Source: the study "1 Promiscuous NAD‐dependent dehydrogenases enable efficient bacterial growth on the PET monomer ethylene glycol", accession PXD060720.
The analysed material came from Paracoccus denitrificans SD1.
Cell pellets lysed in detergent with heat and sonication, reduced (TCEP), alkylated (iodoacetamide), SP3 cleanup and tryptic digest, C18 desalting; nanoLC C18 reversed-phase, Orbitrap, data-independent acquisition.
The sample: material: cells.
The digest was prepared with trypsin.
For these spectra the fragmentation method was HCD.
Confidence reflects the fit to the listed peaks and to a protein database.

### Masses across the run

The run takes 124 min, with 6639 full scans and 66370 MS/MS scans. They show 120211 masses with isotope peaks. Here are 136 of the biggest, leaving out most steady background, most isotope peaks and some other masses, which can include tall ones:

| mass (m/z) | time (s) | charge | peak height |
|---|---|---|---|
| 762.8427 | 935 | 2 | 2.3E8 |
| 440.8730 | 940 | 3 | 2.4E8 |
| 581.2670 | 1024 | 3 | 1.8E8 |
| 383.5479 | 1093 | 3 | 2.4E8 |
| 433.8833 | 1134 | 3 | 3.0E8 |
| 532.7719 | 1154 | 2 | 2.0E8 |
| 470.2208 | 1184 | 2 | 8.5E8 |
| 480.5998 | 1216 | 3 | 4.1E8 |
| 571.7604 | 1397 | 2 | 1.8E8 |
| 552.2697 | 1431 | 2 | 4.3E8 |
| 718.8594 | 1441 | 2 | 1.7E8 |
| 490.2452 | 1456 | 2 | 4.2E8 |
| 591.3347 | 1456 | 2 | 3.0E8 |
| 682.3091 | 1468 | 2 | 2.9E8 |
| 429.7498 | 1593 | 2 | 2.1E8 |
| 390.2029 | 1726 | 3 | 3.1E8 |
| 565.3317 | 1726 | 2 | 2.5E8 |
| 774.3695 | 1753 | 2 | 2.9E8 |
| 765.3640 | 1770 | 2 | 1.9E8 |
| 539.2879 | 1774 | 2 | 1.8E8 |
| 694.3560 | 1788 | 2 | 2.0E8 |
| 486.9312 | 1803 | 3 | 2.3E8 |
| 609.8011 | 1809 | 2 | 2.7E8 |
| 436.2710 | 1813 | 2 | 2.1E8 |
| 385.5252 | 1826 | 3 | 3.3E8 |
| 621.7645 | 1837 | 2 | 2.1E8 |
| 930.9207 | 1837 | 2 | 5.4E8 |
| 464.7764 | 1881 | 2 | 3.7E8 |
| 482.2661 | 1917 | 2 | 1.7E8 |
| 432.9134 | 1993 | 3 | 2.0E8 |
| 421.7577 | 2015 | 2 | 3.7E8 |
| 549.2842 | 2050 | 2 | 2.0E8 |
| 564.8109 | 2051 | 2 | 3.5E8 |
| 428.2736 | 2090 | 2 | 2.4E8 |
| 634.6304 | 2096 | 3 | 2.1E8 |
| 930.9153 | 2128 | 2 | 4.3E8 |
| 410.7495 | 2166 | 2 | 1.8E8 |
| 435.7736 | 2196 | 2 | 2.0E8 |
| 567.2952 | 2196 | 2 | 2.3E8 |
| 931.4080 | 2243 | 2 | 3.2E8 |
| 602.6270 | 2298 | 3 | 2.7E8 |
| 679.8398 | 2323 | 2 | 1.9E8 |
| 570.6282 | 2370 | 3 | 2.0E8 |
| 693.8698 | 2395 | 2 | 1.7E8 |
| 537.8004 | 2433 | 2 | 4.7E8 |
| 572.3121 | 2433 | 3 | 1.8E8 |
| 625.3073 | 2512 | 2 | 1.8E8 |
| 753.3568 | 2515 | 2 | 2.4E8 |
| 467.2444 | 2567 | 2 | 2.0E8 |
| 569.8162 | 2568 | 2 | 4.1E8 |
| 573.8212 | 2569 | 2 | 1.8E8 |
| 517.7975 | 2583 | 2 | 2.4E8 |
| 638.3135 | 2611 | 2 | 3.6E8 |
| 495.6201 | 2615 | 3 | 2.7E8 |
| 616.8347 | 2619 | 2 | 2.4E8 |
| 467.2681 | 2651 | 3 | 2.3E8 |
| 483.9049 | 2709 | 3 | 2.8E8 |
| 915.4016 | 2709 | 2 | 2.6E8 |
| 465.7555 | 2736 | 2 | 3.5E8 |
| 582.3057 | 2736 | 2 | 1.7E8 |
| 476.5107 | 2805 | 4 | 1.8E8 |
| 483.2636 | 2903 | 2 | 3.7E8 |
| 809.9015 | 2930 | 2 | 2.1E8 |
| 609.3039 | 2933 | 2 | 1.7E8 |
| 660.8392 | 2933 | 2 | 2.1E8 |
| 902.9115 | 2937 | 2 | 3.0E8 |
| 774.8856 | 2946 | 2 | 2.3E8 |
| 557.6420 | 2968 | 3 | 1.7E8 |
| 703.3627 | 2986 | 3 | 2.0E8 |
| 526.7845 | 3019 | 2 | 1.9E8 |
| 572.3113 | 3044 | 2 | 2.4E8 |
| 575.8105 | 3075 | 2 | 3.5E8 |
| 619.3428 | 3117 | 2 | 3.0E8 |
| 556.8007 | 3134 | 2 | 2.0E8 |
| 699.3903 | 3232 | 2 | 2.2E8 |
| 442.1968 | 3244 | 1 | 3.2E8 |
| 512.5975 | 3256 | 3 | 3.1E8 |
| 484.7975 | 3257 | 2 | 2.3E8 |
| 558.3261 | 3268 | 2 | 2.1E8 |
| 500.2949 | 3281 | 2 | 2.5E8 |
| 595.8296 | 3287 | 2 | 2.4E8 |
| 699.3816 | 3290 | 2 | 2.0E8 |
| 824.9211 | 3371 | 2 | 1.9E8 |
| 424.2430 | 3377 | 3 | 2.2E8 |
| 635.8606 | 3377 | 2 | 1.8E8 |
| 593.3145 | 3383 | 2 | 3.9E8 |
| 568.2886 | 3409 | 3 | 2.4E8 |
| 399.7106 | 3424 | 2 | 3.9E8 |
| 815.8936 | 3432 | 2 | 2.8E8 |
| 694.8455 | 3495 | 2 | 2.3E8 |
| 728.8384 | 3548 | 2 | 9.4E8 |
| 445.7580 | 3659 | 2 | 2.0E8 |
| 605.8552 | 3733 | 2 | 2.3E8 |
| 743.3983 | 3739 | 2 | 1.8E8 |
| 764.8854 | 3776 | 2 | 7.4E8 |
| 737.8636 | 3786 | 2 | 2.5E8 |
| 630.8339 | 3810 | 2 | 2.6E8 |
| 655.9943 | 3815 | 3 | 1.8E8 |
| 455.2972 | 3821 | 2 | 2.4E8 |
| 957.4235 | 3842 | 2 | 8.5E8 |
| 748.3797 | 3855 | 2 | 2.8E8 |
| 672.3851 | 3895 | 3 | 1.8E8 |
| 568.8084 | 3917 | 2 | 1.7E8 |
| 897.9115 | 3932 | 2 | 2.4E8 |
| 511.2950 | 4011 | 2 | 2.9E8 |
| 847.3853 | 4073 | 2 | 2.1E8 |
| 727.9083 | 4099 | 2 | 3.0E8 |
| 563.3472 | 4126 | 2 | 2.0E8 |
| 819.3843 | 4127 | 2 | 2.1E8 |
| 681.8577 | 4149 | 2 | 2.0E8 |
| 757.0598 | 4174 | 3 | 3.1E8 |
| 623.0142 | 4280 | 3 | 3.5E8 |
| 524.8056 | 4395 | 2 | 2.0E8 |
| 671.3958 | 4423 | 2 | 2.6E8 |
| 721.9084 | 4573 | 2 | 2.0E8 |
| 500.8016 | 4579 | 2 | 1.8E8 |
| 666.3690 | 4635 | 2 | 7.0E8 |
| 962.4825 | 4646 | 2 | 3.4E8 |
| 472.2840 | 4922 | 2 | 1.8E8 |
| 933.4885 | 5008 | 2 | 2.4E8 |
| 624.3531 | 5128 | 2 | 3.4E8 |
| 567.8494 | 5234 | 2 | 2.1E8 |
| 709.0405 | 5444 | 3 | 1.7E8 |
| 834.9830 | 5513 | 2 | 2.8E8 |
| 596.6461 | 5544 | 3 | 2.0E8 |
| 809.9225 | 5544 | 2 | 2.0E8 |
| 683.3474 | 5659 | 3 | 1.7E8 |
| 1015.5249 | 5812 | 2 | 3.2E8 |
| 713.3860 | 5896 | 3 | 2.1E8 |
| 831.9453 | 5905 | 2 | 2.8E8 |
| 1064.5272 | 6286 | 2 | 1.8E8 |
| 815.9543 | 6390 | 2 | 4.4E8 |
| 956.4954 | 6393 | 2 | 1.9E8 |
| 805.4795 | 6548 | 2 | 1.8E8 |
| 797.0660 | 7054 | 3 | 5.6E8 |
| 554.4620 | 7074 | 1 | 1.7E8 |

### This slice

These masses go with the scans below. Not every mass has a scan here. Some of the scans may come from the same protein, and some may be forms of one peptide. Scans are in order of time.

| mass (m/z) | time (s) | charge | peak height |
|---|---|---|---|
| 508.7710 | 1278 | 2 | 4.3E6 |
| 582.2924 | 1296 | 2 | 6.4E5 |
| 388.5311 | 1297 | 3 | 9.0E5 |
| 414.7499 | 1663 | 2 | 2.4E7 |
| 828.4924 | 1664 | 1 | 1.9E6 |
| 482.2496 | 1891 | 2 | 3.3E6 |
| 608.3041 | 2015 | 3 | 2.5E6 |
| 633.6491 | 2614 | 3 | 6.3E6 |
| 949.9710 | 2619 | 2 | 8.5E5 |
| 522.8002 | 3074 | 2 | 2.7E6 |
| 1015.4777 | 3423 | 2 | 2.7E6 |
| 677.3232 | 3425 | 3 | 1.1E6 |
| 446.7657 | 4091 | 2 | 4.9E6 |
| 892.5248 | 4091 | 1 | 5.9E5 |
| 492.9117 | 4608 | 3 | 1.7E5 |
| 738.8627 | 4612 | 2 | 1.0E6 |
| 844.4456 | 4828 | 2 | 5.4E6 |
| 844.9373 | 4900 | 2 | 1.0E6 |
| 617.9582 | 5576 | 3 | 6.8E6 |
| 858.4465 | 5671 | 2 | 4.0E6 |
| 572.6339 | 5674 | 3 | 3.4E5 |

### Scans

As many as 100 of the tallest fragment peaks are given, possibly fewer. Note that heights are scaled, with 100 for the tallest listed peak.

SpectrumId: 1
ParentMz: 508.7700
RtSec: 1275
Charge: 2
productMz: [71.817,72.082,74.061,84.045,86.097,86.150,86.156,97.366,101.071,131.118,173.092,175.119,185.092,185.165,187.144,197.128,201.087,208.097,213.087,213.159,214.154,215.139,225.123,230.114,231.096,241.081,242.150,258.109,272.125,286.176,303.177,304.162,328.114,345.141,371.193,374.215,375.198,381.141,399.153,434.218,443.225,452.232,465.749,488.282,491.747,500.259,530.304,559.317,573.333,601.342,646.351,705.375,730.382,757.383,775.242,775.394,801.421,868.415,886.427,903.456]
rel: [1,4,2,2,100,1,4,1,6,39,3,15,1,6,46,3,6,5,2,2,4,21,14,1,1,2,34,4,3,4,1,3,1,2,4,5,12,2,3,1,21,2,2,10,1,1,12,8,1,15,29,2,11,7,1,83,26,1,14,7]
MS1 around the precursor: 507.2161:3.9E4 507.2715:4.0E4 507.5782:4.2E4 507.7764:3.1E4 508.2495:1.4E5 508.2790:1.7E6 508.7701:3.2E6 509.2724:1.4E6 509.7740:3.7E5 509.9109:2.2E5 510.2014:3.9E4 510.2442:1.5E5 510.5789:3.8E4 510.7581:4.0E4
Leading candidate: LQESALAER - 99%
Source protein: Transcriptional regulator, GntR family (Pden_4995, A1BC11)
Fragment assignments:
| m/z | ion |
|---|---|
| 84.045 | immonium E-H2O |
| 86.097 | immonium L/I |
| 101.071 | immonium Q |
| 173.092 | internal AE-CO |
| 175.119 | y1 |
| 201.087 | internal AE |
| 214.154 | a2 |
| 225.123 | b2-NH3 |
| 230.114 | internal QE-CO |
| 242.150 | b2 |
| 258.109 | internal QE |
| 304.162 | y2 |
| 345.141 | internal QES |
| 371.193 | b3 |
| 375.198 | y3 |
| 443.225 | y8-H2O²⁺ |
| 452.232 | y8²⁺ |
| 488.282 | y4 |
| 500.259 | parent-NH3²⁺ |
| 559.317 | y5 |
| 646.351 | y6 |
| 757.383 | y7-H2O |
| 775.394 | y7 |
| 886.427 | y8-NH3 |
| 903.456 | y8 |
Looks chimeric with: TLAEAGVAAGR, 2+, precursor 508.28. Ions: b2 215.139, b3 286.176, y3 303.177, y4 374.215, y6 530.304, y7 601.342, y8 730.382, y9 801.421

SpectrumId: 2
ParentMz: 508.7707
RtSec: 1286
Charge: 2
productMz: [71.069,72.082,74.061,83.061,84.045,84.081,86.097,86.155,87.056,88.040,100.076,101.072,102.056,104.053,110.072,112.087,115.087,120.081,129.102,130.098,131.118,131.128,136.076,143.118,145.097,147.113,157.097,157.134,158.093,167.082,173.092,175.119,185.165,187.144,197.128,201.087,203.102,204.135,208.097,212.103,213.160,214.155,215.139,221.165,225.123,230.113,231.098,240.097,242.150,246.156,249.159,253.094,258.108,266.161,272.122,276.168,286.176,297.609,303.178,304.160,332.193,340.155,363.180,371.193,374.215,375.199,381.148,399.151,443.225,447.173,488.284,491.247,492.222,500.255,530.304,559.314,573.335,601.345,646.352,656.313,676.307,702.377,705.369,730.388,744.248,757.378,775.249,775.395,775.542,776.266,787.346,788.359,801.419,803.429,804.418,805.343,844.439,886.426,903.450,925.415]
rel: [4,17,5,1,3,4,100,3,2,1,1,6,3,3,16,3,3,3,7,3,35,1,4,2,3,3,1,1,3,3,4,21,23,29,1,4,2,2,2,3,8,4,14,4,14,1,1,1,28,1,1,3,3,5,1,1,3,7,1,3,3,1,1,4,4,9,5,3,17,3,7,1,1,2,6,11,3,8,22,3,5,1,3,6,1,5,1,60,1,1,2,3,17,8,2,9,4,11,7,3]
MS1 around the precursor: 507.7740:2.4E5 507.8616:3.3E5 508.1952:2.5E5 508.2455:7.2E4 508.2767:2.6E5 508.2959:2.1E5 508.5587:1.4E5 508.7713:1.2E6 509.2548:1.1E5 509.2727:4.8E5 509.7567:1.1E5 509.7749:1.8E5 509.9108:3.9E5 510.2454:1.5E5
The same precursor as scan 1 and at about the same time. Recurring here: that scan's y1, y2, y3, y4, y5, y6, y7 and y8.
Leading candidate: LQESALAER - 99%
Source protein: Transcriptional regulator, GntR family (Pden_4995, A1BC11)
Fragment assignments:
| m/z | ion |
|---|---|
| 84.045 | immonium E-H2O |
| 86.097 | immonium L/I |
| 101.072 | immonium Q |
| 102.056 | immonium E |
| 112.087 | immonium R-NH3 |
| 158.093 | y1-NH3 |
| 173.092 | internal AE-CO |
| 175.119 | y1 |
| 201.087 | internal AE |
| 214.155 | a2 |
| 225.123 | b2-NH3 |
| 230.113 | internal QE-CO |
| 240.097 | internal QE-H2O |
| 242.150 | b2 |
| 258.108 | internal QE |
| 304.160 | y2 |
| 371.193 | b3 |
| 375.199 | y3 |
| 443.225 | y8-H2O²⁺ |
| 488.284 | y4 |
| 500.255 | parent-NH3²⁺ |
| 559.314 | y5 |
| 646.352 | y6 |
| 757.378 | y7-H2O |
| 775.395 | y7 |
| 886.426 | y8-NH3 |
| 903.450 | y8 |
Looks chimeric with: TLAEAGVAAGR, 2+, precursor 508.28. Ions: b2 215.139, b3 286.176, y3 303.178, y4 374.215, y6 530.304, y7 601.345, y8 730.388, y9 801.419

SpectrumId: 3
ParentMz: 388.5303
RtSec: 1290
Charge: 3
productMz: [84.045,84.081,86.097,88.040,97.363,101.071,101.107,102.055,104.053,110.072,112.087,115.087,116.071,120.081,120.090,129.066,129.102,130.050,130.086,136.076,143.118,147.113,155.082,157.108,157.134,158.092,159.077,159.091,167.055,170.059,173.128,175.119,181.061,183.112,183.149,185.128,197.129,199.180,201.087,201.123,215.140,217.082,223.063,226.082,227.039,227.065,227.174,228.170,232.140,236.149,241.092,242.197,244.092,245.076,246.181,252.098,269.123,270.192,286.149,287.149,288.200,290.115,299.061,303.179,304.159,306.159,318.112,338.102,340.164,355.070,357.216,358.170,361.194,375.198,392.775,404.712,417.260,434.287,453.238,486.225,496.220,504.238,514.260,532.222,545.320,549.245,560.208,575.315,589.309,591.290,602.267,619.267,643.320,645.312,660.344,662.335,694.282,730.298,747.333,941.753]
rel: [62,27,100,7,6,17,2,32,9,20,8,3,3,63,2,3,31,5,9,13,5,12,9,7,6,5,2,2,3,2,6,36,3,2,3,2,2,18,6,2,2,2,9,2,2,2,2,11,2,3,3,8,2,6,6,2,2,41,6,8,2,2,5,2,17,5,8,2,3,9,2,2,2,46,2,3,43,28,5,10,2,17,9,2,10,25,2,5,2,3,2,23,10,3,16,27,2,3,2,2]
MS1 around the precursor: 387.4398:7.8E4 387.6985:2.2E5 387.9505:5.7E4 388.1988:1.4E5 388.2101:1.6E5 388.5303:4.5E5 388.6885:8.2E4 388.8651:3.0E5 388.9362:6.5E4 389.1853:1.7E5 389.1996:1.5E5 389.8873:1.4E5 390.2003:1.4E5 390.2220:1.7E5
Leading candidate: RLFQDEAER - 99%
Source protein: Transcriptional regulator, GntR family (Pden_4995, A1BC11)
Fragment assignments:
| m/z | ion |
|---|---|
| 84.045 | immonium E-H2O |
| 86.097 | immonium L/I |
| 88.040 | immonium D |
| 101.071 | immonium Q |
| 102.055 | immonium E |
| 112.087 | immonium R-NH3 |
| 120.081 | immonium F |
| 157.108 | y1-H2O |
| 158.092 | y1-NH3 |
| 175.119 | y1 |
| 201.087 | internal EA |
| 217.082 | internal DE-CO |
| 227.065 | internal DE-H2O |
| 242.197 | a2 |
| 244.092 | internal QD |
| 245.076 | internal DE |
| 270.192 | b2 |
| 286.149 | y2-H2O |
| 304.159 | y2 |
| 358.170 | y3-NH3 |
| 375.198 | y3 |
| 417.260 | b3 |
| 504.238 | y4 |
| 545.320 | b4 |
| 619.267 | y5 |
| 643.320 | b5-NH3 |
| 660.344 | b5 |
| 730.298 | y6-NH3 |
| 747.333 | y6 |

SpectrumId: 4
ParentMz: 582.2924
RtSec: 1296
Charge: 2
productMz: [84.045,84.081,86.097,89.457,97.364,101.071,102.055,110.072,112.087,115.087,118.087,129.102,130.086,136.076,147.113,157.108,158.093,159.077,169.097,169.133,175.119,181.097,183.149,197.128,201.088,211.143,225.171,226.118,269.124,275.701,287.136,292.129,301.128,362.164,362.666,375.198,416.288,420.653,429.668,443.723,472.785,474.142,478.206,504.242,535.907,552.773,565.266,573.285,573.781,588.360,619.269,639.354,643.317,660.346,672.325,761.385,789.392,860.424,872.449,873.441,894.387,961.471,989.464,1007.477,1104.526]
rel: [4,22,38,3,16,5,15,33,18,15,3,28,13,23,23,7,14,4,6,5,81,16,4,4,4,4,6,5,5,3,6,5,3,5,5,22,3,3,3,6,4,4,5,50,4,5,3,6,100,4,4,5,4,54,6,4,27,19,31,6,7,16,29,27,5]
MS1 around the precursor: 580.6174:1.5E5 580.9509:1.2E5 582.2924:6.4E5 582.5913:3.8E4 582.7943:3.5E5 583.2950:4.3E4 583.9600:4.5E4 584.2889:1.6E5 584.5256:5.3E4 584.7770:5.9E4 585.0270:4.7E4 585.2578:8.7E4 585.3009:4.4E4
The same neutral mass as scan 3, at another charge and at about the same time. Shared peaks include scan 3's b5, y1, y3, y4 and y5.
Leading candidate: RLFQDEAER - 99%
Source protein: Transcriptional regulator, GntR family (Pden_4995, A1BC11)
Fragment assignments:
| m/z | ion |
|---|---|
| 84.045 | immonium E-H2O |
| 86.097 | immonium L/I |
| 101.071 | immonium Q |
| 102.055 | immonium E |
| 112.087 | immonium R-NH3 |
| 157.108 | y1-H2O |
| 158.093 | y1-NH3 |
| 175.119 | y1 |
| 201.088 | internal EA |
| 287.136 | y2-NH3 |
| 301.128 | y5-H2O²⁺ |
| 375.198 | y3 |
| 504.242 | y4 |
| 573.285 | parent-H2O²⁺ |
| 573.781 | parent-NH3²⁺ |
| 619.269 | y5 |
| 643.317 | b5-NH3 |
| 660.346 | b5 |
| 789.392 | b6 |
| 860.424 | b7 |
| 894.387 | y7 |
| 961.471 | a8 |
| 989.464 | b8 |
| 1007.477 | y8 |

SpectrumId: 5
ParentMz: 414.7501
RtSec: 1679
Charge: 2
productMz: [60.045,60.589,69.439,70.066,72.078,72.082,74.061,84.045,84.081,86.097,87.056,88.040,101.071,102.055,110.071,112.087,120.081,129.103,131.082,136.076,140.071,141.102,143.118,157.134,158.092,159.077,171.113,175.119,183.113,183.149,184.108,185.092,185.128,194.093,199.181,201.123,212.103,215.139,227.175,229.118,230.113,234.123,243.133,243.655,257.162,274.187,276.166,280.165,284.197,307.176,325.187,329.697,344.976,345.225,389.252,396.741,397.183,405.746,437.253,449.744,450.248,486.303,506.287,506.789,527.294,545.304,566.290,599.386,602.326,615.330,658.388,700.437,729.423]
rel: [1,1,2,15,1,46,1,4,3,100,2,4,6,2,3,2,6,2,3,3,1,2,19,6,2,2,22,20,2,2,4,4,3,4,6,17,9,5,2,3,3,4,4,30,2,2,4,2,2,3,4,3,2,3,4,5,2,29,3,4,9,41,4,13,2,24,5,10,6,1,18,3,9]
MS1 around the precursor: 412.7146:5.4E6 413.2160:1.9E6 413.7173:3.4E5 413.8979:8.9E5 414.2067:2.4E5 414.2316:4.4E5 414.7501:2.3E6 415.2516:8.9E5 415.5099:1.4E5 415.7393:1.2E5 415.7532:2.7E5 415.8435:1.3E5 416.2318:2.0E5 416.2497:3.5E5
Leading candidate: QTLPLTR - 95%
Source protein: Transcriptional regulator, GntR family (Pden_4995, A1BC11)
Fragment assignments:
| m/z | ion |
|---|---|
| 70.066 | immonium P |
| 74.061 | immonium T |
| 84.045 | immonium Q-NH3 |
| 86.097 | immonium L/I |
| 101.071 | a1 |
| 112.087 | immonium R-NH3 |
| 158.092 | y1-NH3 |
| 175.119 | y1 |
| 212.103 | b2-H2O |
| 215.139 | internal TL |
| 230.113 | b2 |
| 243.655 | y4²⁺ |
| 276.166 | y2 |
| 325.187 | b3-H2O |
| 389.252 | y3 |
| 405.746 | parent-H2O²⁺ |
| 486.303 | y4 |
| 599.386 | y5 |
| 700.437 | y6 |
Looks chimeric with: VAIEAAVR, 2+, precursor 414.75. Ions: b2 171.113, y2 274.187, b3 284.197, y3 345.225, y5 545.304, y6 658.388, y7 729.423

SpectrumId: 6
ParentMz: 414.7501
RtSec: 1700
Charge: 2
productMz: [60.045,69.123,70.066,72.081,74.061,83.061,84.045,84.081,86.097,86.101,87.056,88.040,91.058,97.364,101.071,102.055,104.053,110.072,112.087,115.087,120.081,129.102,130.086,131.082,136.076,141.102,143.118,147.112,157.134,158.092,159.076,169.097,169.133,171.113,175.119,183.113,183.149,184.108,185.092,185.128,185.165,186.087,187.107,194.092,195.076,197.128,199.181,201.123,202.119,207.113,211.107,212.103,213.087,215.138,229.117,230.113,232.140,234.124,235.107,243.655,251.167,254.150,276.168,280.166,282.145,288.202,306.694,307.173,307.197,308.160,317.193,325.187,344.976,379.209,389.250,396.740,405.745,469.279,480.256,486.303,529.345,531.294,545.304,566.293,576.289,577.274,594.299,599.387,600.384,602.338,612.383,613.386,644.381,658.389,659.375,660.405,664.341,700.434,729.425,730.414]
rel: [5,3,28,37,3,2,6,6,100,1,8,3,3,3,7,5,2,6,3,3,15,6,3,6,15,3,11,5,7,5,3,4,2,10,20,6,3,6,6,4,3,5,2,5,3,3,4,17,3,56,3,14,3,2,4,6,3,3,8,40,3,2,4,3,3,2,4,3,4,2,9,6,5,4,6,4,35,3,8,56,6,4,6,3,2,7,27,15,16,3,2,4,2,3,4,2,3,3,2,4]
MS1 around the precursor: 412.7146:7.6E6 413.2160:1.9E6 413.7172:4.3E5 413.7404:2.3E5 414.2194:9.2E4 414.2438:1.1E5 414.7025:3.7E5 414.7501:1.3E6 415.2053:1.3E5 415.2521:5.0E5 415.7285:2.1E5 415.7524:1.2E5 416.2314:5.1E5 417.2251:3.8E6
The same precursor as scan 5 and at about the same time. The peaks in common include scan 5's b2, y1, y2, y3, y4, y4²⁺, y5 and y6.
Leading candidate: QTLPLTR - 99%
Source protein: Transcriptional regulator, GntR family (Pden_4995, A1BC11)
Fragment assignments:
| m/z | ion |
|---|---|
| 70.066 | immonium P |
| 74.061 | immonium T |
| 84.045 | immonium Q-NH3 |
| 86.097 | immonium L/I |
| 101.071 | a1 |
| 112.087 | immonium R-NH3 |
| 158.092 | y1-NH3 |
| 175.119 | y1 |
| 197.128 | internal TL-H2O |
| 202.119 | a2 |
| 212.103 | b2-H2O |
| 213.087 | b2-NH3 |
| 215.138 | internal TL |
| 230.113 | b2 |
| 243.655 | y4²⁺ |
| 276.168 | y2 |
| 325.187 | b3-H2O |
| 389.250 | y3 |
| 405.745 | parent-H2O²⁺ |
| 469.279 | y4-NH3 |
| 486.303 | y4 |
| 599.387 | y5 |
| 700.434 | y6 |

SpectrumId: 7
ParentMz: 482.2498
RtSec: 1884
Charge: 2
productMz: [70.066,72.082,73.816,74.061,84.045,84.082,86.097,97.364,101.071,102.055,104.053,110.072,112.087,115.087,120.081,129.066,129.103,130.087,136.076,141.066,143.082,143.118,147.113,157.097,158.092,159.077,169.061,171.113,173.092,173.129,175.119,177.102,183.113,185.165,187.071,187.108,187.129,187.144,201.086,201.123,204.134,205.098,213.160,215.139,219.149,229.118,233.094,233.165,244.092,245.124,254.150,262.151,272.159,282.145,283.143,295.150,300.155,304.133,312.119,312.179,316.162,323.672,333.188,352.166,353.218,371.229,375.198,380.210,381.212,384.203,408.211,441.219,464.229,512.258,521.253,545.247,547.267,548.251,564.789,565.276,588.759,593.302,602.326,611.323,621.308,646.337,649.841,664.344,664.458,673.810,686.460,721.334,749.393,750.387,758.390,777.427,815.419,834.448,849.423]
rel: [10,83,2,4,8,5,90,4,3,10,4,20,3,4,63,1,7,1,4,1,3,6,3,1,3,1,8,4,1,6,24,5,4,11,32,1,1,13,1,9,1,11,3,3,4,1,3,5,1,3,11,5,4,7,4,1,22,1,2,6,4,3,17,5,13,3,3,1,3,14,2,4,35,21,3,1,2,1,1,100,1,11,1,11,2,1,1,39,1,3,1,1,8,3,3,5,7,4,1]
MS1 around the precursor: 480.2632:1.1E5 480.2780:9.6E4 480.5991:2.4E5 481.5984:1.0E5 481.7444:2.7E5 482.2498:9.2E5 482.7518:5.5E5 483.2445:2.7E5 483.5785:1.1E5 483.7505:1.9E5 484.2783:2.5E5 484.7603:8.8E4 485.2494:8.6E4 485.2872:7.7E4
Leading candidate: EGLVTMASR - 99%
Source protein: Transcriptional regulator, GntR family (Pden_4995, A1BC11)
Fragment assignments:
| m/z | ion |
|---|---|
| 72.082 | immonium V |
| 74.061 | immonium T |
| 84.045 | immonium E-H2O |
| 86.097 | immonium L/I |
| 102.055 | a1 |
| 104.053 | immonium M |
| 112.087 | immonium R-NH3 |
| 143.118 | internal GL-CO |
| 158.092 | y1-NH3 |
| 159.077 | a2 |
| 169.061 | b2-H2O |
| 171.113 | internal GL |
| 173.129 | internal VT-CO |
| 175.119 | y1 |
| 183.113 | internal VT-H2O |
| 185.165 | internal LV-CO |
| 187.071 | b2 |
| 201.123 | internal VT |
| 213.160 | internal LV |
| 233.094 | internal TM |
| 245.124 | y2-NH3 |
| 262.151 | y2 |
| 272.159 | a3 |
| 282.145 | b3-H2O |
| 283.143 | y5²⁺ |
| 300.155 | b3 |
| 304.133 | internal TMA |
| 316.162 | y3-NH3 |
| 323.672 | y6-H2O²⁺ |
| 333.188 | y3 |
| 371.229 | internal GLVT |
| 380.210 | y7-H2O²⁺ |
| 381.212 | b4-H2O |
| 464.229 | y4 |
| 547.267 | y5-H2O |
| 548.251 | y5-NH3 |
| 565.276 | y5 |
| 646.337 | y6-H2O |
| 664.344 | y6 |
| 777.427 | y7 |
| 834.448 | y8 |
Looks chimeric with: FGFVAEHR, 2+, precursor 481.74. Ions: b2 205.098, y2 312.179, b3 352.166, y3 441.219, y4 512.258, y5 611.323, y6 758.390, y7 815.419

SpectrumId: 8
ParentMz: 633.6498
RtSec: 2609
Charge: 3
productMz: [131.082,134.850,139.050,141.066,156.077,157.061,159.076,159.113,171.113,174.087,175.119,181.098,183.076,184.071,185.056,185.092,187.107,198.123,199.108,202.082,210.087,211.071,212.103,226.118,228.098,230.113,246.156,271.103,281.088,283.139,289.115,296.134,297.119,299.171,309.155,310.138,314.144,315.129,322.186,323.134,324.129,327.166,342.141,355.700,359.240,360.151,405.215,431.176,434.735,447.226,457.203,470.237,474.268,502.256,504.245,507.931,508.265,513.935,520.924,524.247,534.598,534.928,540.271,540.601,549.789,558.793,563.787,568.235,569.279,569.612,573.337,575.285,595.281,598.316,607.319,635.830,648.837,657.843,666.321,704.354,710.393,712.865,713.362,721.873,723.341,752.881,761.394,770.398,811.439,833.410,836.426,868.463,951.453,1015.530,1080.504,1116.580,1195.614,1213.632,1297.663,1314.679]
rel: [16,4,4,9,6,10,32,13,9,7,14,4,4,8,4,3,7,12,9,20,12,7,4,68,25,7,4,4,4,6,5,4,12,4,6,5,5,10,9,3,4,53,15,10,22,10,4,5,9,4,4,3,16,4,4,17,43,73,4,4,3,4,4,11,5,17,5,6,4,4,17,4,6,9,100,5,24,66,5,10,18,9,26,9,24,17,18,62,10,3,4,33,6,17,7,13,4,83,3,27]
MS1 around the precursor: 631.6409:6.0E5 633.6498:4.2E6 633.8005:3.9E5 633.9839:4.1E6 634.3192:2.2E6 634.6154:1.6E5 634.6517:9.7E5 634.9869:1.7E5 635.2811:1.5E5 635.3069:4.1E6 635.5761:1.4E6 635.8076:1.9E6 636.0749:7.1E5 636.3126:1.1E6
Leading candidate: ASSNPQTPTFGTHVDLAR - 99%
Source protein: Transcriptional regulator, GntR family (Pden_4995, A1BC11)
Fragment assignments:
| m/z | ion |
|---|---|
| 131.082 | a2 |
| 141.066 | b2-H2O |
| 159.076 | b2 |
| 171.113 | internal TP-CO |
| 174.087 | internal SN-CO |
| 175.119 | y1 |
| 181.098 | internal TP-H2O |
| 184.071 | internal SN-H2O |
| 198.123 | internal PQ-CO |
| 199.108 | internal TP |
| 202.082 | internal SN |
| 212.103 | internal NP |
| 226.118 | internal PQ |
| 228.098 | b3-H2O |
| 230.113 | internal QT |
| 246.156 | y2 |
| 271.103 | internal SSN-H2O |
| 289.115 | internal SSN |
| 296.134 | internal GTH |
| 309.155 | internal PQT-H2O |
| 327.166 | internal PQT |
| 342.141 | b4-H2O |
| 355.700 | y6²⁺ |
| 359.240 | y3 |
| 360.151 | b4 |
| 434.735 | y8²⁺ |
| 447.226 | internal TPTF |
| 457.203 | b5 |
| 474.268 | y4 |
| 504.245 | internal PTFGT |
| 508.265 | y9²⁺ |
| 549.789 | y10-H2O²⁺ |
| 558.793 | y10²⁺ |
| 568.235 | b6-NH3 |
| 573.337 | y5 |
| 598.316 | y11-H2O²⁺ |
| 607.319 | y11²⁺ |
| 648.837 | y12-H2O²⁺ |
| 657.843 | y12²⁺ |
| 710.393 | y6 |
| 712.865 | y13-H2O²⁺ |
| 713.362 | y13-NH3²⁺ |
| 721.873 | y13²⁺ |
| 761.394 | y14-H2O²⁺ |
| 770.398 | y14²⁺ |
| 811.439 | y7 |
| 868.463 | y8 |
| 1015.530 | y9 |
| 1116.580 | y10 |
| 1195.614 | y11-H2O |
| 1213.632 | y11 |
| 1297.663 | y12-NH3 |
| 1314.679 | y12 |

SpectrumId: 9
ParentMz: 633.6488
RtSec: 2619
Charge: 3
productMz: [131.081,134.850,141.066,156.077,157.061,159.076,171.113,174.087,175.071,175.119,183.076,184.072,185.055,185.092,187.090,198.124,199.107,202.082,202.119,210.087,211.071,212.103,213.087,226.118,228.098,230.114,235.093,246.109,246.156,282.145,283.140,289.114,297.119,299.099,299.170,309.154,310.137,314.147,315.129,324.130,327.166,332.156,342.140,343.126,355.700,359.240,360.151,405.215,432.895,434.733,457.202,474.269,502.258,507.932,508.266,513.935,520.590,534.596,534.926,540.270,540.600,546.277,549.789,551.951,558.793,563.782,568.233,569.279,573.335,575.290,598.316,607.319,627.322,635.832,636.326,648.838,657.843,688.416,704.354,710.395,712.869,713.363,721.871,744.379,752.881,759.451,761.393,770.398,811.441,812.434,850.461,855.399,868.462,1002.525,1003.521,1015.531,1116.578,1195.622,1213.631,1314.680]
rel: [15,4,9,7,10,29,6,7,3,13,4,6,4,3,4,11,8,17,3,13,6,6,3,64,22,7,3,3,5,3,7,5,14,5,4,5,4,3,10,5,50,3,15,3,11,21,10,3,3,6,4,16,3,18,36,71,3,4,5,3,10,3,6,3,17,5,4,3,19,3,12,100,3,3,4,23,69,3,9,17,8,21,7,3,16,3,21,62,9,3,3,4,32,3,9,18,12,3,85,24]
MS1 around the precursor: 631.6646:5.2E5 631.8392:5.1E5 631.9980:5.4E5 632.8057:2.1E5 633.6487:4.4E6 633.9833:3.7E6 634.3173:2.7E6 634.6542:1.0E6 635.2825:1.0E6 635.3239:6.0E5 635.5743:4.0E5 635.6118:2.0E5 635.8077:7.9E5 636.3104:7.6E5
The same precursor as scan 8 and at about the same time. The peaks in common include scan 8's y10, y10²⁺, y11, y11²⁺, y12, y12²⁺, y13²⁺ and y14²⁺.
Leading candidate: ASSNPQTPTFGTHVDLAR - 99%
Source protein: Transcriptional regulator, GntR family (Pden_4995, A1BC11)
Fragment assignments:
| m/z | ion |
|---|---|
| 131.081 | a2 |
| 141.066 | b2-H2O |
| 157.061 | internal SS-H2O |
| 159.076 | b2 |
| 171.113 | internal TP-CO |
| 174.087 | internal SN-CO |
| 175.071 | internal SS |
| 175.119 | y1 |
| 184.072 | internal SN-H2O |
| 198.124 | internal PQ-CO |
| 199.107 | internal TP |
| 202.082 | internal SN |
| 202.119 | internal QT-CO |
| 212.103 | internal NP |
| 226.118 | internal PQ |
| 228.098 | b3-H2O |
| 230.114 | internal QT |
| 246.109 | b3 |
| 246.156 | y2 |
| 289.114 | internal SSN |
| 309.154 | internal PQT-H2O |
| 327.166 | internal PQT |
| 332.156 | a4 |
| 342.140 | b4-H2O |
| 343.126 | b4-NH3 |
| 355.700 | y6²⁺ |
| 359.240 | y3 |
| 360.151 | b4 |
| 434.733 | y8²⁺ |
| 457.202 | b5 |
| 474.269 | y4 |
| 508.266 | y9²⁺ |
| 549.789 | y10-H2O²⁺ |
| 551.951 | y15³⁺ |
| 558.793 | y10²⁺ |
| 568.233 | b6-NH3 |
| 573.335 | y5 |
| 598.316 | y11-H2O²⁺ |
| 607.319 | y11²⁺ |
| 648.838 | y12-H2O²⁺ |
| 657.843 | y12²⁺ |
| 710.395 | y6 |
| 712.869 | y13-H2O²⁺ |
| 713.363 | y13-NH3²⁺ |
| 721.871 | y13²⁺ |
| 761.393 | y14-H2O²⁺ |
| 770.398 | y14²⁺ |
| 811.441 | y7 |
| 868.462 | y8 |
| 1015.531 | y9 |
| 1116.578 | y10 |
| 1195.622 | y11-H2O |
| 1213.631 | y11 |
| 1314.680 | y12 |

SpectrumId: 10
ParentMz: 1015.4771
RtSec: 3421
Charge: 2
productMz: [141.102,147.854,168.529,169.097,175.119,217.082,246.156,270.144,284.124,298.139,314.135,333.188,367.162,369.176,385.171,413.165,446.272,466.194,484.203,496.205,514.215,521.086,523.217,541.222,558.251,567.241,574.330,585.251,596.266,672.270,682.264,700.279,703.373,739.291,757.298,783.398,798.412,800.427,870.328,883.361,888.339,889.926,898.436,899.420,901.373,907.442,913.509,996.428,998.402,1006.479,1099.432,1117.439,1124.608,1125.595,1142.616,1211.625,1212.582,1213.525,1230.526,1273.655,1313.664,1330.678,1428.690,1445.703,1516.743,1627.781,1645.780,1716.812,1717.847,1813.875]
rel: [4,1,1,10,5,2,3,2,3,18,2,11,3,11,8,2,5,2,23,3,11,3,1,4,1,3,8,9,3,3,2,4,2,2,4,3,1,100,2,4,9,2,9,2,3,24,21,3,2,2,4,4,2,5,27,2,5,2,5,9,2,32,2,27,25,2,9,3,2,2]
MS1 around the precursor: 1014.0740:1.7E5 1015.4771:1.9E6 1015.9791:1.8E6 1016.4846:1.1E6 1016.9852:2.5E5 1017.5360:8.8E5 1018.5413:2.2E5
Leading candidate: TDPAEADGMQTLPEQLSAR - 99%
Source protein: Transcriptional regulator, GntR family (Pden_4995, A1BC11)
Fragment assignments:
| m/z | ion |
|---|---|
| 141.102 | internal PA-CO |
| 169.097 | internal PA |
| 175.119 | y1 |
| 217.082 | b2 |
| 246.156 | y2 |
| 284.124 | internal DPA |
| 298.139 | internal PAE |
| 314.135 | b3 |
| 333.188 | y3 |
| 367.162 | b4-H2O |
| 369.176 | internal PAEA |
| 385.171 | b4 |
| 413.165 | internal DPAE |
| 446.272 | y4 |
| 484.203 | internal PAEAD |
| 496.205 | b5-H2O |
| 514.215 | b5 |
| 541.222 | internal PAEADG |
| 567.241 | b6-H2O |
| 574.330 | y5 |
| 585.251 | b6 |
| 682.264 | b7-H2O |
| 700.279 | b7 |
| 703.373 | y6 |
| 739.291 | b8-H2O |
| 757.298 | b8 |
| 783.398 | y7-NH3 |
| 800.427 | y7 |
| 870.328 | b9-H2O |
| 888.339 | b9 |
| 898.436 | y17-H2O²⁺ |
| 907.442 | y17²⁺ |
| 913.509 | y8 |
| 1006.479 | parent-H2O²⁺ |
| 1099.432 | b11-H2O |
| 1117.439 | b11 |
| 1124.608 | y10-H2O |
| 1125.595 | y10-NH3 |
| 1142.616 | y10 |
| 1230.526 | b12 |
| 1273.655 | y11 |
| 1330.678 | y12 |
| 1428.690 | y13-NH3 |
| 1445.703 | y13 |
| 1516.743 | y14 |
| 1627.781 | y15-H2O |
| 1645.780 | y15 |
| 1716.812 | y16 |
| 1813.875 | y17 |

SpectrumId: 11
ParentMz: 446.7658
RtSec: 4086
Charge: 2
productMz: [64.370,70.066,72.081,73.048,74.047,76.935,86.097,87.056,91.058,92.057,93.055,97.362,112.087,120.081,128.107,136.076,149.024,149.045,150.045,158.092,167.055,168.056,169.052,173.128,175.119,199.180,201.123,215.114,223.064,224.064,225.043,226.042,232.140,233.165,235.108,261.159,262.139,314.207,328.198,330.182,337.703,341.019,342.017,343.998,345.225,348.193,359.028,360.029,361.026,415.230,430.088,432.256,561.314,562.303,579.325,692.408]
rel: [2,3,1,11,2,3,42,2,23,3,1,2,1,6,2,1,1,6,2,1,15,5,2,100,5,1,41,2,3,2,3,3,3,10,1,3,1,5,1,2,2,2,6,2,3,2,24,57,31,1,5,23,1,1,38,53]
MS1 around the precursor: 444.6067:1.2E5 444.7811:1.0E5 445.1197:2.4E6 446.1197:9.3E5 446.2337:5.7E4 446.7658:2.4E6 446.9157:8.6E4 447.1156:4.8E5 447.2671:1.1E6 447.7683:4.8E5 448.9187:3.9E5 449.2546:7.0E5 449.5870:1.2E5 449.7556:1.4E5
Leading candidate: SILFSLGR - 99%
Source protein: Transcriptional regulator, GntR family (Pden_4995, A1BC11)
Fragment assignments:
| m/z | ion |
|---|---|
| 86.097 | immonium L/I |
| 112.087 | immonium R-NH3 |
| 120.081 | immonium F |
| 158.092 | y1-NH3 |
| 173.128 | a2 |
| 175.119 | y1 |
| 201.123 | b2 |
| 215.114 | y2-NH3 |
| 232.140 | y2 |
| 233.165 | internal LF-CO |
| 235.108 | internal FS |
| 261.159 | internal LF |
| 314.207 | b3 |
| 328.198 | y3-NH3 |
| 330.182 | internal LFS-H2O |
| 337.703 | y6-H2O²⁺ |
| 345.225 | y3 |
| 348.193 | internal LFS |
| 415.230 | y4-NH3 |
| 432.256 | y4 |
| 561.314 | y5-H2O |
| 562.303 | y5-NH3 |
| 579.325 | y5 |
| 692.408 | y6 |

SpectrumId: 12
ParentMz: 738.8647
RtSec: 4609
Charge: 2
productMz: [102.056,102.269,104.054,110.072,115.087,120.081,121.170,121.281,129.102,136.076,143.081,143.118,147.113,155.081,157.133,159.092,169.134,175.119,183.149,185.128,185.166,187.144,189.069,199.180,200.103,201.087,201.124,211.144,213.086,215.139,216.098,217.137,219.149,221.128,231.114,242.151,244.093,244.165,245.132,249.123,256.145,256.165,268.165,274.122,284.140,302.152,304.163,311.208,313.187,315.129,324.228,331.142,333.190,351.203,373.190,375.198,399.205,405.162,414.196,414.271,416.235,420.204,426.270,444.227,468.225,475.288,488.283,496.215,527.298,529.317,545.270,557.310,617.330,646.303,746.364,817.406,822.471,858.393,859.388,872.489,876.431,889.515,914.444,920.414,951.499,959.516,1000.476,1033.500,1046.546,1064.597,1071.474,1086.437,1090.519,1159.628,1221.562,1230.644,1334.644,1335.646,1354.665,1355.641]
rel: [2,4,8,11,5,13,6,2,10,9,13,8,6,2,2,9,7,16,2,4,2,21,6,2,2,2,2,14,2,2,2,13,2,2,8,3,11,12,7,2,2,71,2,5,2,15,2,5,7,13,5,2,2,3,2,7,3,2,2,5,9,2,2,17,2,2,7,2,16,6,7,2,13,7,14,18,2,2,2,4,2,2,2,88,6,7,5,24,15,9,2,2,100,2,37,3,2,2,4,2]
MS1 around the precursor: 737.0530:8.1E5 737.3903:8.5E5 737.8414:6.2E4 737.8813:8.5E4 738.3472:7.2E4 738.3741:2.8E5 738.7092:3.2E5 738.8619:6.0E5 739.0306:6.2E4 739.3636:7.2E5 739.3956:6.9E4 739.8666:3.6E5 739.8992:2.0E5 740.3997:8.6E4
Leading candidate: AALMGICAEELAER - 90%
Source protein: Transcriptional regulator, GntR family (Pden_4995, A1BC11)
Fragment assignments:
| m/z | ion |
|---|---|
| 102.056 | immonium E |
| 104.054 | immonium M |
| 115.087 | a2 |
| 143.081 | b2 |
| 157.133 | internal AL-CO |
| 175.119 | y1 |
| 185.128 | internal AL |
| 189.069 | internal MG |
| 201.087 | internal AE |
| 217.137 | internal LM-CO |
| 245.132 | internal LM |
| 256.165 | b3 |
| 274.122 | internal GIC |
| 302.152 | internal LMG |
| 304.163 | y2 |
| 373.190 | internal ALMG |
| 375.198 | y3 |
| 405.162 | internal MGIC |
| 416.235 | a5 |
| 444.227 | b5 |
| 488.283 | y4 |
| 529.317 | a6 |
| 557.310 | b6 |
| 617.330 | y5 |
| 746.364 | y6 |
| 817.406 | y7 |
| 920.414 | y8 |
| 1033.500 | y9 |
| 1090.519 | y10 |
| 1221.562 | y11 |
| 1334.644 | y12 |
| 1335.646 | y12 iso1 |

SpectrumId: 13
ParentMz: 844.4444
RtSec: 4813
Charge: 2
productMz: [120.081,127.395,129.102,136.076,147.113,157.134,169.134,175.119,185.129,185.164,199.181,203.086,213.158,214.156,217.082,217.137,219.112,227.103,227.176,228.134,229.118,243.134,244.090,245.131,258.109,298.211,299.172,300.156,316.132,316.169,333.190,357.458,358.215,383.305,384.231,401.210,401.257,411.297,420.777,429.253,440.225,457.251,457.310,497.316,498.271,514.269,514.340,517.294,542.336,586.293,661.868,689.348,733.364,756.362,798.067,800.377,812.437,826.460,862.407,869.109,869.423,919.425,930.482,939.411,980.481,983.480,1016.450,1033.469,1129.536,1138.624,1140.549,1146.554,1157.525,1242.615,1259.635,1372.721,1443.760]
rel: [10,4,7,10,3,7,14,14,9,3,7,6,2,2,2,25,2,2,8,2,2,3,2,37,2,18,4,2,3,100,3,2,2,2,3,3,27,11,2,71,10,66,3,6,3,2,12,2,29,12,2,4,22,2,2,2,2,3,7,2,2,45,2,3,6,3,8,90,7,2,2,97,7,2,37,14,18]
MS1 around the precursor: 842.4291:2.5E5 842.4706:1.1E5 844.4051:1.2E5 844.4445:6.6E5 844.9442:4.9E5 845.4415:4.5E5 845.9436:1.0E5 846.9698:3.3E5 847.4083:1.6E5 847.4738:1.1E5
Leading candidate: IMALIINGEFEPGQR - 99%
Source protein: Transcriptional regulator, GntR family (Pden_4995, A1BC11)
Fragment assignments:
| m/z | ion |
|---|---|
| 120.081 | immonium F |
| 157.134 | internal AL-CO |
| 175.119 | y1 |
| 185.129 | internal AL |
| 199.181 | internal LI-CO |
| 203.086 | internal MA |
| 217.137 | a2 |
| 227.103 | internal EP |
| 227.176 | internal LI |
| 228.134 | internal IN |
| 245.131 | b2 |
| 298.211 | internal ALI |
| 316.169 | b3 |
| 401.257 | a4 |
| 411.297 | internal ALII |
| 429.253 | b4 |
| 440.225 | y4-NH3 |
| 457.251 | y4 |
| 514.340 | a5 |
| 542.336 | b5 |
| 586.293 | y5 |
| 733.364 | y6 |
| 862.407 | y7 |
| 919.425 | y8 |
| 1016.450 | y9-NH3 |
| 1033.469 | y9 |
| 1129.536 | y10-NH3 |
| 1146.554 | y10 |
| 1242.615 | y11-NH3 |
| 1259.635 | y11 |
| 1372.721 | y12 |
| 1443.760 | y13 |

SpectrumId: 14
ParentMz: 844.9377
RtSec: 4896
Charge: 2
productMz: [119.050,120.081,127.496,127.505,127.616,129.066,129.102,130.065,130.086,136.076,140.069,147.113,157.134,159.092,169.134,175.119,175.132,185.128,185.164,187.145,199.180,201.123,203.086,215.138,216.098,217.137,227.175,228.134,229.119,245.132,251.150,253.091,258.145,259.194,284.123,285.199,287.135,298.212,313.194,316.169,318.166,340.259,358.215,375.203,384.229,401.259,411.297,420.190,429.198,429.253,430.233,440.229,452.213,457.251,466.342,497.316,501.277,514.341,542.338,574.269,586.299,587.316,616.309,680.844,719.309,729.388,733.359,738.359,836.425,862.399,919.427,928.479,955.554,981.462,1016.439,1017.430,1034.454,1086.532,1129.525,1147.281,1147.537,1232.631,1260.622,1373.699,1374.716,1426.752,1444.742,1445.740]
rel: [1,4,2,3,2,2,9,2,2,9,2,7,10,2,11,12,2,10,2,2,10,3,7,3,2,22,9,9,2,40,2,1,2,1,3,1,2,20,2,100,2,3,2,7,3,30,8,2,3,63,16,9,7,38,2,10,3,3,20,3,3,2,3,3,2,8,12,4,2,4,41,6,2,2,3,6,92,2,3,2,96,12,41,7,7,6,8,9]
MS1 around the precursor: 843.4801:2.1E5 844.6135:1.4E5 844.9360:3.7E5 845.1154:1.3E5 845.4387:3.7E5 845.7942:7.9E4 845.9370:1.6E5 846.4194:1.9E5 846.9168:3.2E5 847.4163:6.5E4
Against scan 13, this peptide measures about 0.99 Da heavier. Shared peaks include that scan's b4, b5, y1, y4, y5, y6, y7 and y8. Shifted by that mass: scan 13's y9 to 1034.454, y10 to 1147.537, y11 to 1260.622, y12 to 1373.699, y13 to 1444.742.
Leading candidate: IMALIIN(deam)GEFEPGQR - 99%
Source protein: Transcriptional regulator, GntR family (Pden_4995, A1BC11)
Fragment assignments:
| m/z | ion |
|---|---|
| 120.081 | immonium F |
| 157.134 | internal AL-CO |
| 175.119 | y1 |
| 185.128 | internal AL |
| 199.180 | internal LI-CO |
| 201.123 | internal IN(deam)-CO |
| 203.086 | internal MA |
| 217.137 | a2 |
| 227.175 | internal LI |
| 229.119 | internal IN(deam) |
| 245.132 | b2 |
| 284.123 | internal EPG |
| 298.212 | internal ALI |
| 316.169 | b3 |
| 340.259 | internal LII |
| 401.259 | a4 |
| 411.297 | internal ALII |
| 429.253 | b4 |
| 440.229 | y4-NH3 |
| 457.251 | y4 |
| 514.341 | a5 |
| 542.338 | b5 |
| 574.269 | y10²⁺ |
| 586.299 | y5 |
| 733.359 | y6 |
| 836.425 | parent-NH3²⁺ |
| 862.399 | y7 |
| 919.427 | y8 |
| 1016.439 | y9-H2O |
| 1017.430 | y9-NH3 |
| 1034.454 | y9 |
| 1129.525 | y10-H2O |
| 1147.537 | y10 |
| 1232.631 | b11 |
| 1260.622 | y11 |
| 1373.699 | y12 |
| 1444.742 | y13 |
| 1445.740 | y13 iso1 |

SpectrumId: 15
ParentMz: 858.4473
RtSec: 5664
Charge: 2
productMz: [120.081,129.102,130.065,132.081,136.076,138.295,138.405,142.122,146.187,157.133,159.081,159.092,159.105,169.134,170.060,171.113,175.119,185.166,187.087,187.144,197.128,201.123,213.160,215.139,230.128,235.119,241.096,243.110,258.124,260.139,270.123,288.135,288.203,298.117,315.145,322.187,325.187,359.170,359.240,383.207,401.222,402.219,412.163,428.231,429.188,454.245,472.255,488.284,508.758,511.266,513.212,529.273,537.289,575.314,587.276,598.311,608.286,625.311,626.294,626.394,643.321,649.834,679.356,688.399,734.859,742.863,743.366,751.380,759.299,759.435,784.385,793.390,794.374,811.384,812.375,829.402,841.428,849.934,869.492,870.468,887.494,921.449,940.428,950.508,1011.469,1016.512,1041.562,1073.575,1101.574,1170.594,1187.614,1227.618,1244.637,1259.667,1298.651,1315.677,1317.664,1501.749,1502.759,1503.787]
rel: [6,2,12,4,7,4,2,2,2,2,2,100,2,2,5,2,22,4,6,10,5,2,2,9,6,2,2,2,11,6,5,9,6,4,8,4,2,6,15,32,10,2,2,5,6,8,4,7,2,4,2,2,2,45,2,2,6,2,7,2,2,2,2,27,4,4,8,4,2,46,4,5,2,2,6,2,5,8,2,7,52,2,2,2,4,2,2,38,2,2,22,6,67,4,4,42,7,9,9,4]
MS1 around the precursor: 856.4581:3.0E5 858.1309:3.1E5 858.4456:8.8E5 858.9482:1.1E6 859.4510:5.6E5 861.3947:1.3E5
Leading candidate: LTWAGNWQAISEAIR - 99%
Source protein: Transcriptional regulator, GntR family (Pden_4995, A1BC11)
Fragment assignments:
| m/z | ion |
|---|---|
| 159.092 | immonium W |
| 175.119 | y1 |
| 187.144 | a2 |
| 197.128 | b2-H2O |
| 201.123 | internal IS |
| 215.139 | b2 |
| 230.128 | internal WA-CO |
| 243.110 | internal AGN |
| 258.124 | internal WA |
| 260.139 | internal TW-CO |
| 270.123 | internal TW-H2O |
| 288.135 | internal TW |
| 288.203 | y2 |
| 315.145 | internal WQ |
| 359.170 | internal TWA |
| 359.240 | y3 |
| 383.207 | b3-H2O |
| 401.222 | b3 |
| 429.188 | internal NWQ |
| 454.245 | b4-H2O |
| 472.255 | b4 |
| 488.284 | y4 |
| 511.266 | b5-H2O |
| 529.273 | b5 |
| 537.289 | y9²⁺ |
| 575.314 | y5 |
| 625.311 | b6-H2O |
| 626.294 | b6-NH3 |
| 643.321 | b6 |
| 649.834 | y12-NH3²⁺ |
| 688.399 | y6 |
| 742.863 | y13-NH3²⁺ |
| 743.366 | y13-NH3²⁺ iso1 |
| 751.380 | y13²⁺ |
| 759.435 | y7 |
| 793.390 | y14-NH3²⁺ |
| 811.384 | b7-H2O |
| 812.375 | b7-NH3 |
| 829.402 | b7 |
| 849.934 | parent-NH3²⁺ |
| 869.492 | y8-H2O |
| 870.468 | y8-NH3 |
| 887.494 | y8 |
| 940.428 | b8-NH3 |
| 1011.469 | b9-NH3 |
| 1073.575 | y9 |
| 1170.594 | y10-NH3 |
| 1187.614 | y10 |
| 1227.618 | y11-NH3 |
| 1244.637 | y11 |
| 1298.651 | y12-NH3 |
| 1315.677 | y12 |
| 1501.749 | y13 |
| 1502.759 | y13 iso1 |

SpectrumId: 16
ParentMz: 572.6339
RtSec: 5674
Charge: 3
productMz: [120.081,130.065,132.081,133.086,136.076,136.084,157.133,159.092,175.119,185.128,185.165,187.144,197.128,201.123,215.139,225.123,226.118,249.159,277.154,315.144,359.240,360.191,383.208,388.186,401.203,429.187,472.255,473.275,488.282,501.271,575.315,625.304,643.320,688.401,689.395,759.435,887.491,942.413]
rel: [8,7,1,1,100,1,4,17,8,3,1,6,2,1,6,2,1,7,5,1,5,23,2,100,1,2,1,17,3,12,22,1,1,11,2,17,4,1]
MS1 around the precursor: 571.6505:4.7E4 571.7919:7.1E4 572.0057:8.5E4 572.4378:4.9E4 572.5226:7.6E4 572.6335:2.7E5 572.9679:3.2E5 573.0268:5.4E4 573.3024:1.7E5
Same neutral mass as scan 15, in a different charge state and at about the same time. Recurring here: scan 15's b6, y1, y3, y4, y5, y6, y7 and y8.
Leading candidate: LTWAGNWQAISEAIR - 99%
Source protein: Transcriptional regulator, GntR family (Pden_4995, A1BC11)
Fragment assignments:
| m/z | ion |
|---|---|
| 159.092 | immonium W |
| 175.119 | y1 |
| 187.144 | a2 |
| 197.128 | b2-H2O |
| 215.139 | b2 |
| 315.144 | internal WAG |
| 359.240 | y3 |
| 383.208 | b3-H2O |
| 401.203 | internal AISE |
| 429.187 | internal NWQ |
| 472.255 | b4 |
| 488.282 | y4 |
| 575.315 | y5 |
| 625.304 | b6-H2O |
| 643.320 | b6 |
| 688.401 | y6 |
| 759.435 | y7 |
| 887.491 | y8 |

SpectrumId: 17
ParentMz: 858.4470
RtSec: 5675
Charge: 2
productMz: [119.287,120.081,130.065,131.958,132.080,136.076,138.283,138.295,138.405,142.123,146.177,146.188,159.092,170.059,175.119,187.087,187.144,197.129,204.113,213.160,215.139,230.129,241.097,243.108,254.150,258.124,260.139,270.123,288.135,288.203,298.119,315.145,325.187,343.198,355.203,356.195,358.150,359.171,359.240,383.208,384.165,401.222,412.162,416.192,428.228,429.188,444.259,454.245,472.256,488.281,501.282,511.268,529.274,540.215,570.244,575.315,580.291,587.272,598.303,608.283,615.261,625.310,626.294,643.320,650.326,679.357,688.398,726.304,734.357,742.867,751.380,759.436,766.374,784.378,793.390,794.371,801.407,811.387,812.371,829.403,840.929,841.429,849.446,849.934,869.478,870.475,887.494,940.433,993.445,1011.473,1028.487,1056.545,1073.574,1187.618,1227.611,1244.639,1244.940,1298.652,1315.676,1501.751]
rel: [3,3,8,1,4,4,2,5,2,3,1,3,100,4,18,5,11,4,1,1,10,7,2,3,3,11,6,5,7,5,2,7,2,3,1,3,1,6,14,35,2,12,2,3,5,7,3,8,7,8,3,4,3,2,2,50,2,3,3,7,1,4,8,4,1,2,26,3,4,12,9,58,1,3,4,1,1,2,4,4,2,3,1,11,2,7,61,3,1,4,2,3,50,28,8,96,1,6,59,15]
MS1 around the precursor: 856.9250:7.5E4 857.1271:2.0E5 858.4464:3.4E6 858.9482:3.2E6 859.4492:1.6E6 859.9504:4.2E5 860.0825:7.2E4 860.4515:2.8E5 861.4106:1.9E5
The same neutral mass as scan 16, in a different charge state and at about the same time. Shared peaks include scan 16's b6, y1, y3, y4, y5, y6, y7 and y8.
Leading candidate: LTWAGNWQAISEAIR - 99%
Source protein: Transcriptional regulator, GntR family (Pden_4995, A1BC11)
Fragment assignments:
| m/z | ion |
|---|---|
| 159.092 | immonium W |
| 175.119 | y1 |
| 187.144 | a2 |
| 197.129 | b2-H2O |
| 215.139 | b2 |
| 230.129 | internal WA-CO |
| 243.108 | internal AGN |
| 258.124 | internal WA |
| 260.139 | internal TW-CO |
| 270.123 | internal TW-H2O |
| 288.135 | internal TW |
| 288.203 | y2 |
| 315.145 | internal WQ |
| 358.150 | internal GNW |
| 359.171 | internal TWA |
| 359.240 | y3 |
| 383.208 | b3-H2O |
| 401.222 | b3 |
| 416.192 | internal TWAG |
| 429.188 | internal NWQ |
| 444.259 | a4 |
| 454.245 | b4-H2O |
| 472.256 | b4 |
| 488.281 | y4 |
| 501.282 | a5 |
| 511.268 | b5-H2O |
| 529.274 | b5 |
| 575.315 | y5 |
| 625.310 | b6-H2O |
| 626.294 | b6-NH3 |
| 643.320 | b6 |
| 688.398 | y6 |
| 742.867 | y13-NH3²⁺ |
| 751.380 | y13²⁺ |
| 759.436 | y7 |
| 793.390 | y14-NH3²⁺ |
| 801.407 | a7 |
| 811.387 | b7-H2O |
| 812.371 | b7-NH3 |
| 829.403 | b7 |
| 849.446 | parent-H2O²⁺ |
| 849.934 | parent-NH3²⁺ |
| 869.478 | y8-H2O |
| 870.475 | y8-NH3 |
| 887.494 | y8 |
| 940.433 | b8-NH3 |
| 1011.473 | b9-NH3 |
| 1028.487 | b9 |
| 1056.545 | y9-NH3 |
| 1073.574 | y9 |
| 1187.618 | y10 |
| 1227.611 | y11-NH3 |
| 1244.639 | y11 |
| 1298.652 | y12-NH3 |
| 1315.676 | y12 |
| 1501.751 | y13 |

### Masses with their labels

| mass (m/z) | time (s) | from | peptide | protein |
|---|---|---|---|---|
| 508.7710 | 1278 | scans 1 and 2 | LQESALAER | Transcriptional regulator, GntR family (A1BC11) |
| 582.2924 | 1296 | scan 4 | RLFQDEAER | Transcriptional regulator, GntR family (A1BC11) |
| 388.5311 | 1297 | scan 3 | RLFQDEAER | Transcriptional regulator, GntR family (A1BC11) |
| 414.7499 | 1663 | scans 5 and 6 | QTLPLTR | Transcriptional regulator, GntR family (A1BC11) |
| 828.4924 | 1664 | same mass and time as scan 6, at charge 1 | QTLPLTR | Transcriptional regulator, GntR family (A1BC11) |
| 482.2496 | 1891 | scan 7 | EGLVTMASR | Transcriptional regulator, GntR family (A1BC11) |
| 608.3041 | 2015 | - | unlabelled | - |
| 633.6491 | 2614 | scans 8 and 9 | ASSNPQTPTFGTHVDLAR | Transcriptional regulator, GntR family (A1BC11) |
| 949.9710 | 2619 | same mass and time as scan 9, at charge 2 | ASSNPQTPTFGTHVDLAR | Transcriptional regulator, GntR family (A1BC11) |
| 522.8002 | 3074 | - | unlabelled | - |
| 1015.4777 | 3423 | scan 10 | TDPAEADGMQTLPEQLSAR | Transcriptional regulator, GntR family (A1BC11) |
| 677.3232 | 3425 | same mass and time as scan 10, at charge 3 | TDPAEADGMQTLPEQLSAR | Transcriptional regulator, GntR family (A1BC11) |
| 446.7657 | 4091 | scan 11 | SILFSLGR | Transcriptional regulator, GntR family (A1BC11) |
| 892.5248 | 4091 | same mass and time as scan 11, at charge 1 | SILFSLGR | Transcriptional regulator, GntR family (A1BC11) |
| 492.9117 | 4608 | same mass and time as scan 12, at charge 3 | AALMGICAEELAER | Transcriptional regulator, GntR family (A1BC11) |
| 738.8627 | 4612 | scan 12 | AALMGICAEELAER | Transcriptional regulator, GntR family (A1BC11) |
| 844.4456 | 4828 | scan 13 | IMALIINGEFEPGQR | Transcriptional regulator, GntR family (A1BC11) |
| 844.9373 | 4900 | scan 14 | IMALIIN(deam)GEFEPGQR | Transcriptional regulator, GntR family (A1BC11) |
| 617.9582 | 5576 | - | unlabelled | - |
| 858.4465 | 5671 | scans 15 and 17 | LTWAGNWQAISEAIR | Transcriptional regulator, GntR family (A1BC11) |
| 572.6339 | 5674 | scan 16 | LTWAGNWQAISEAIR | Transcriptional regulator, GntR family (A1BC11) |

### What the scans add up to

- Scans 1, 2, 3, 4, 5, 6, 7, 8, 9, 10, 11, 12, 13, 14, 15, 16 and 17: 10 peptides of Transcriptional regulator, GntR family (Pden_4995, A1BC11). These scans cover residues 5-22, 26-68, 86-94, 115-128 and 178-216 of its 254 residues.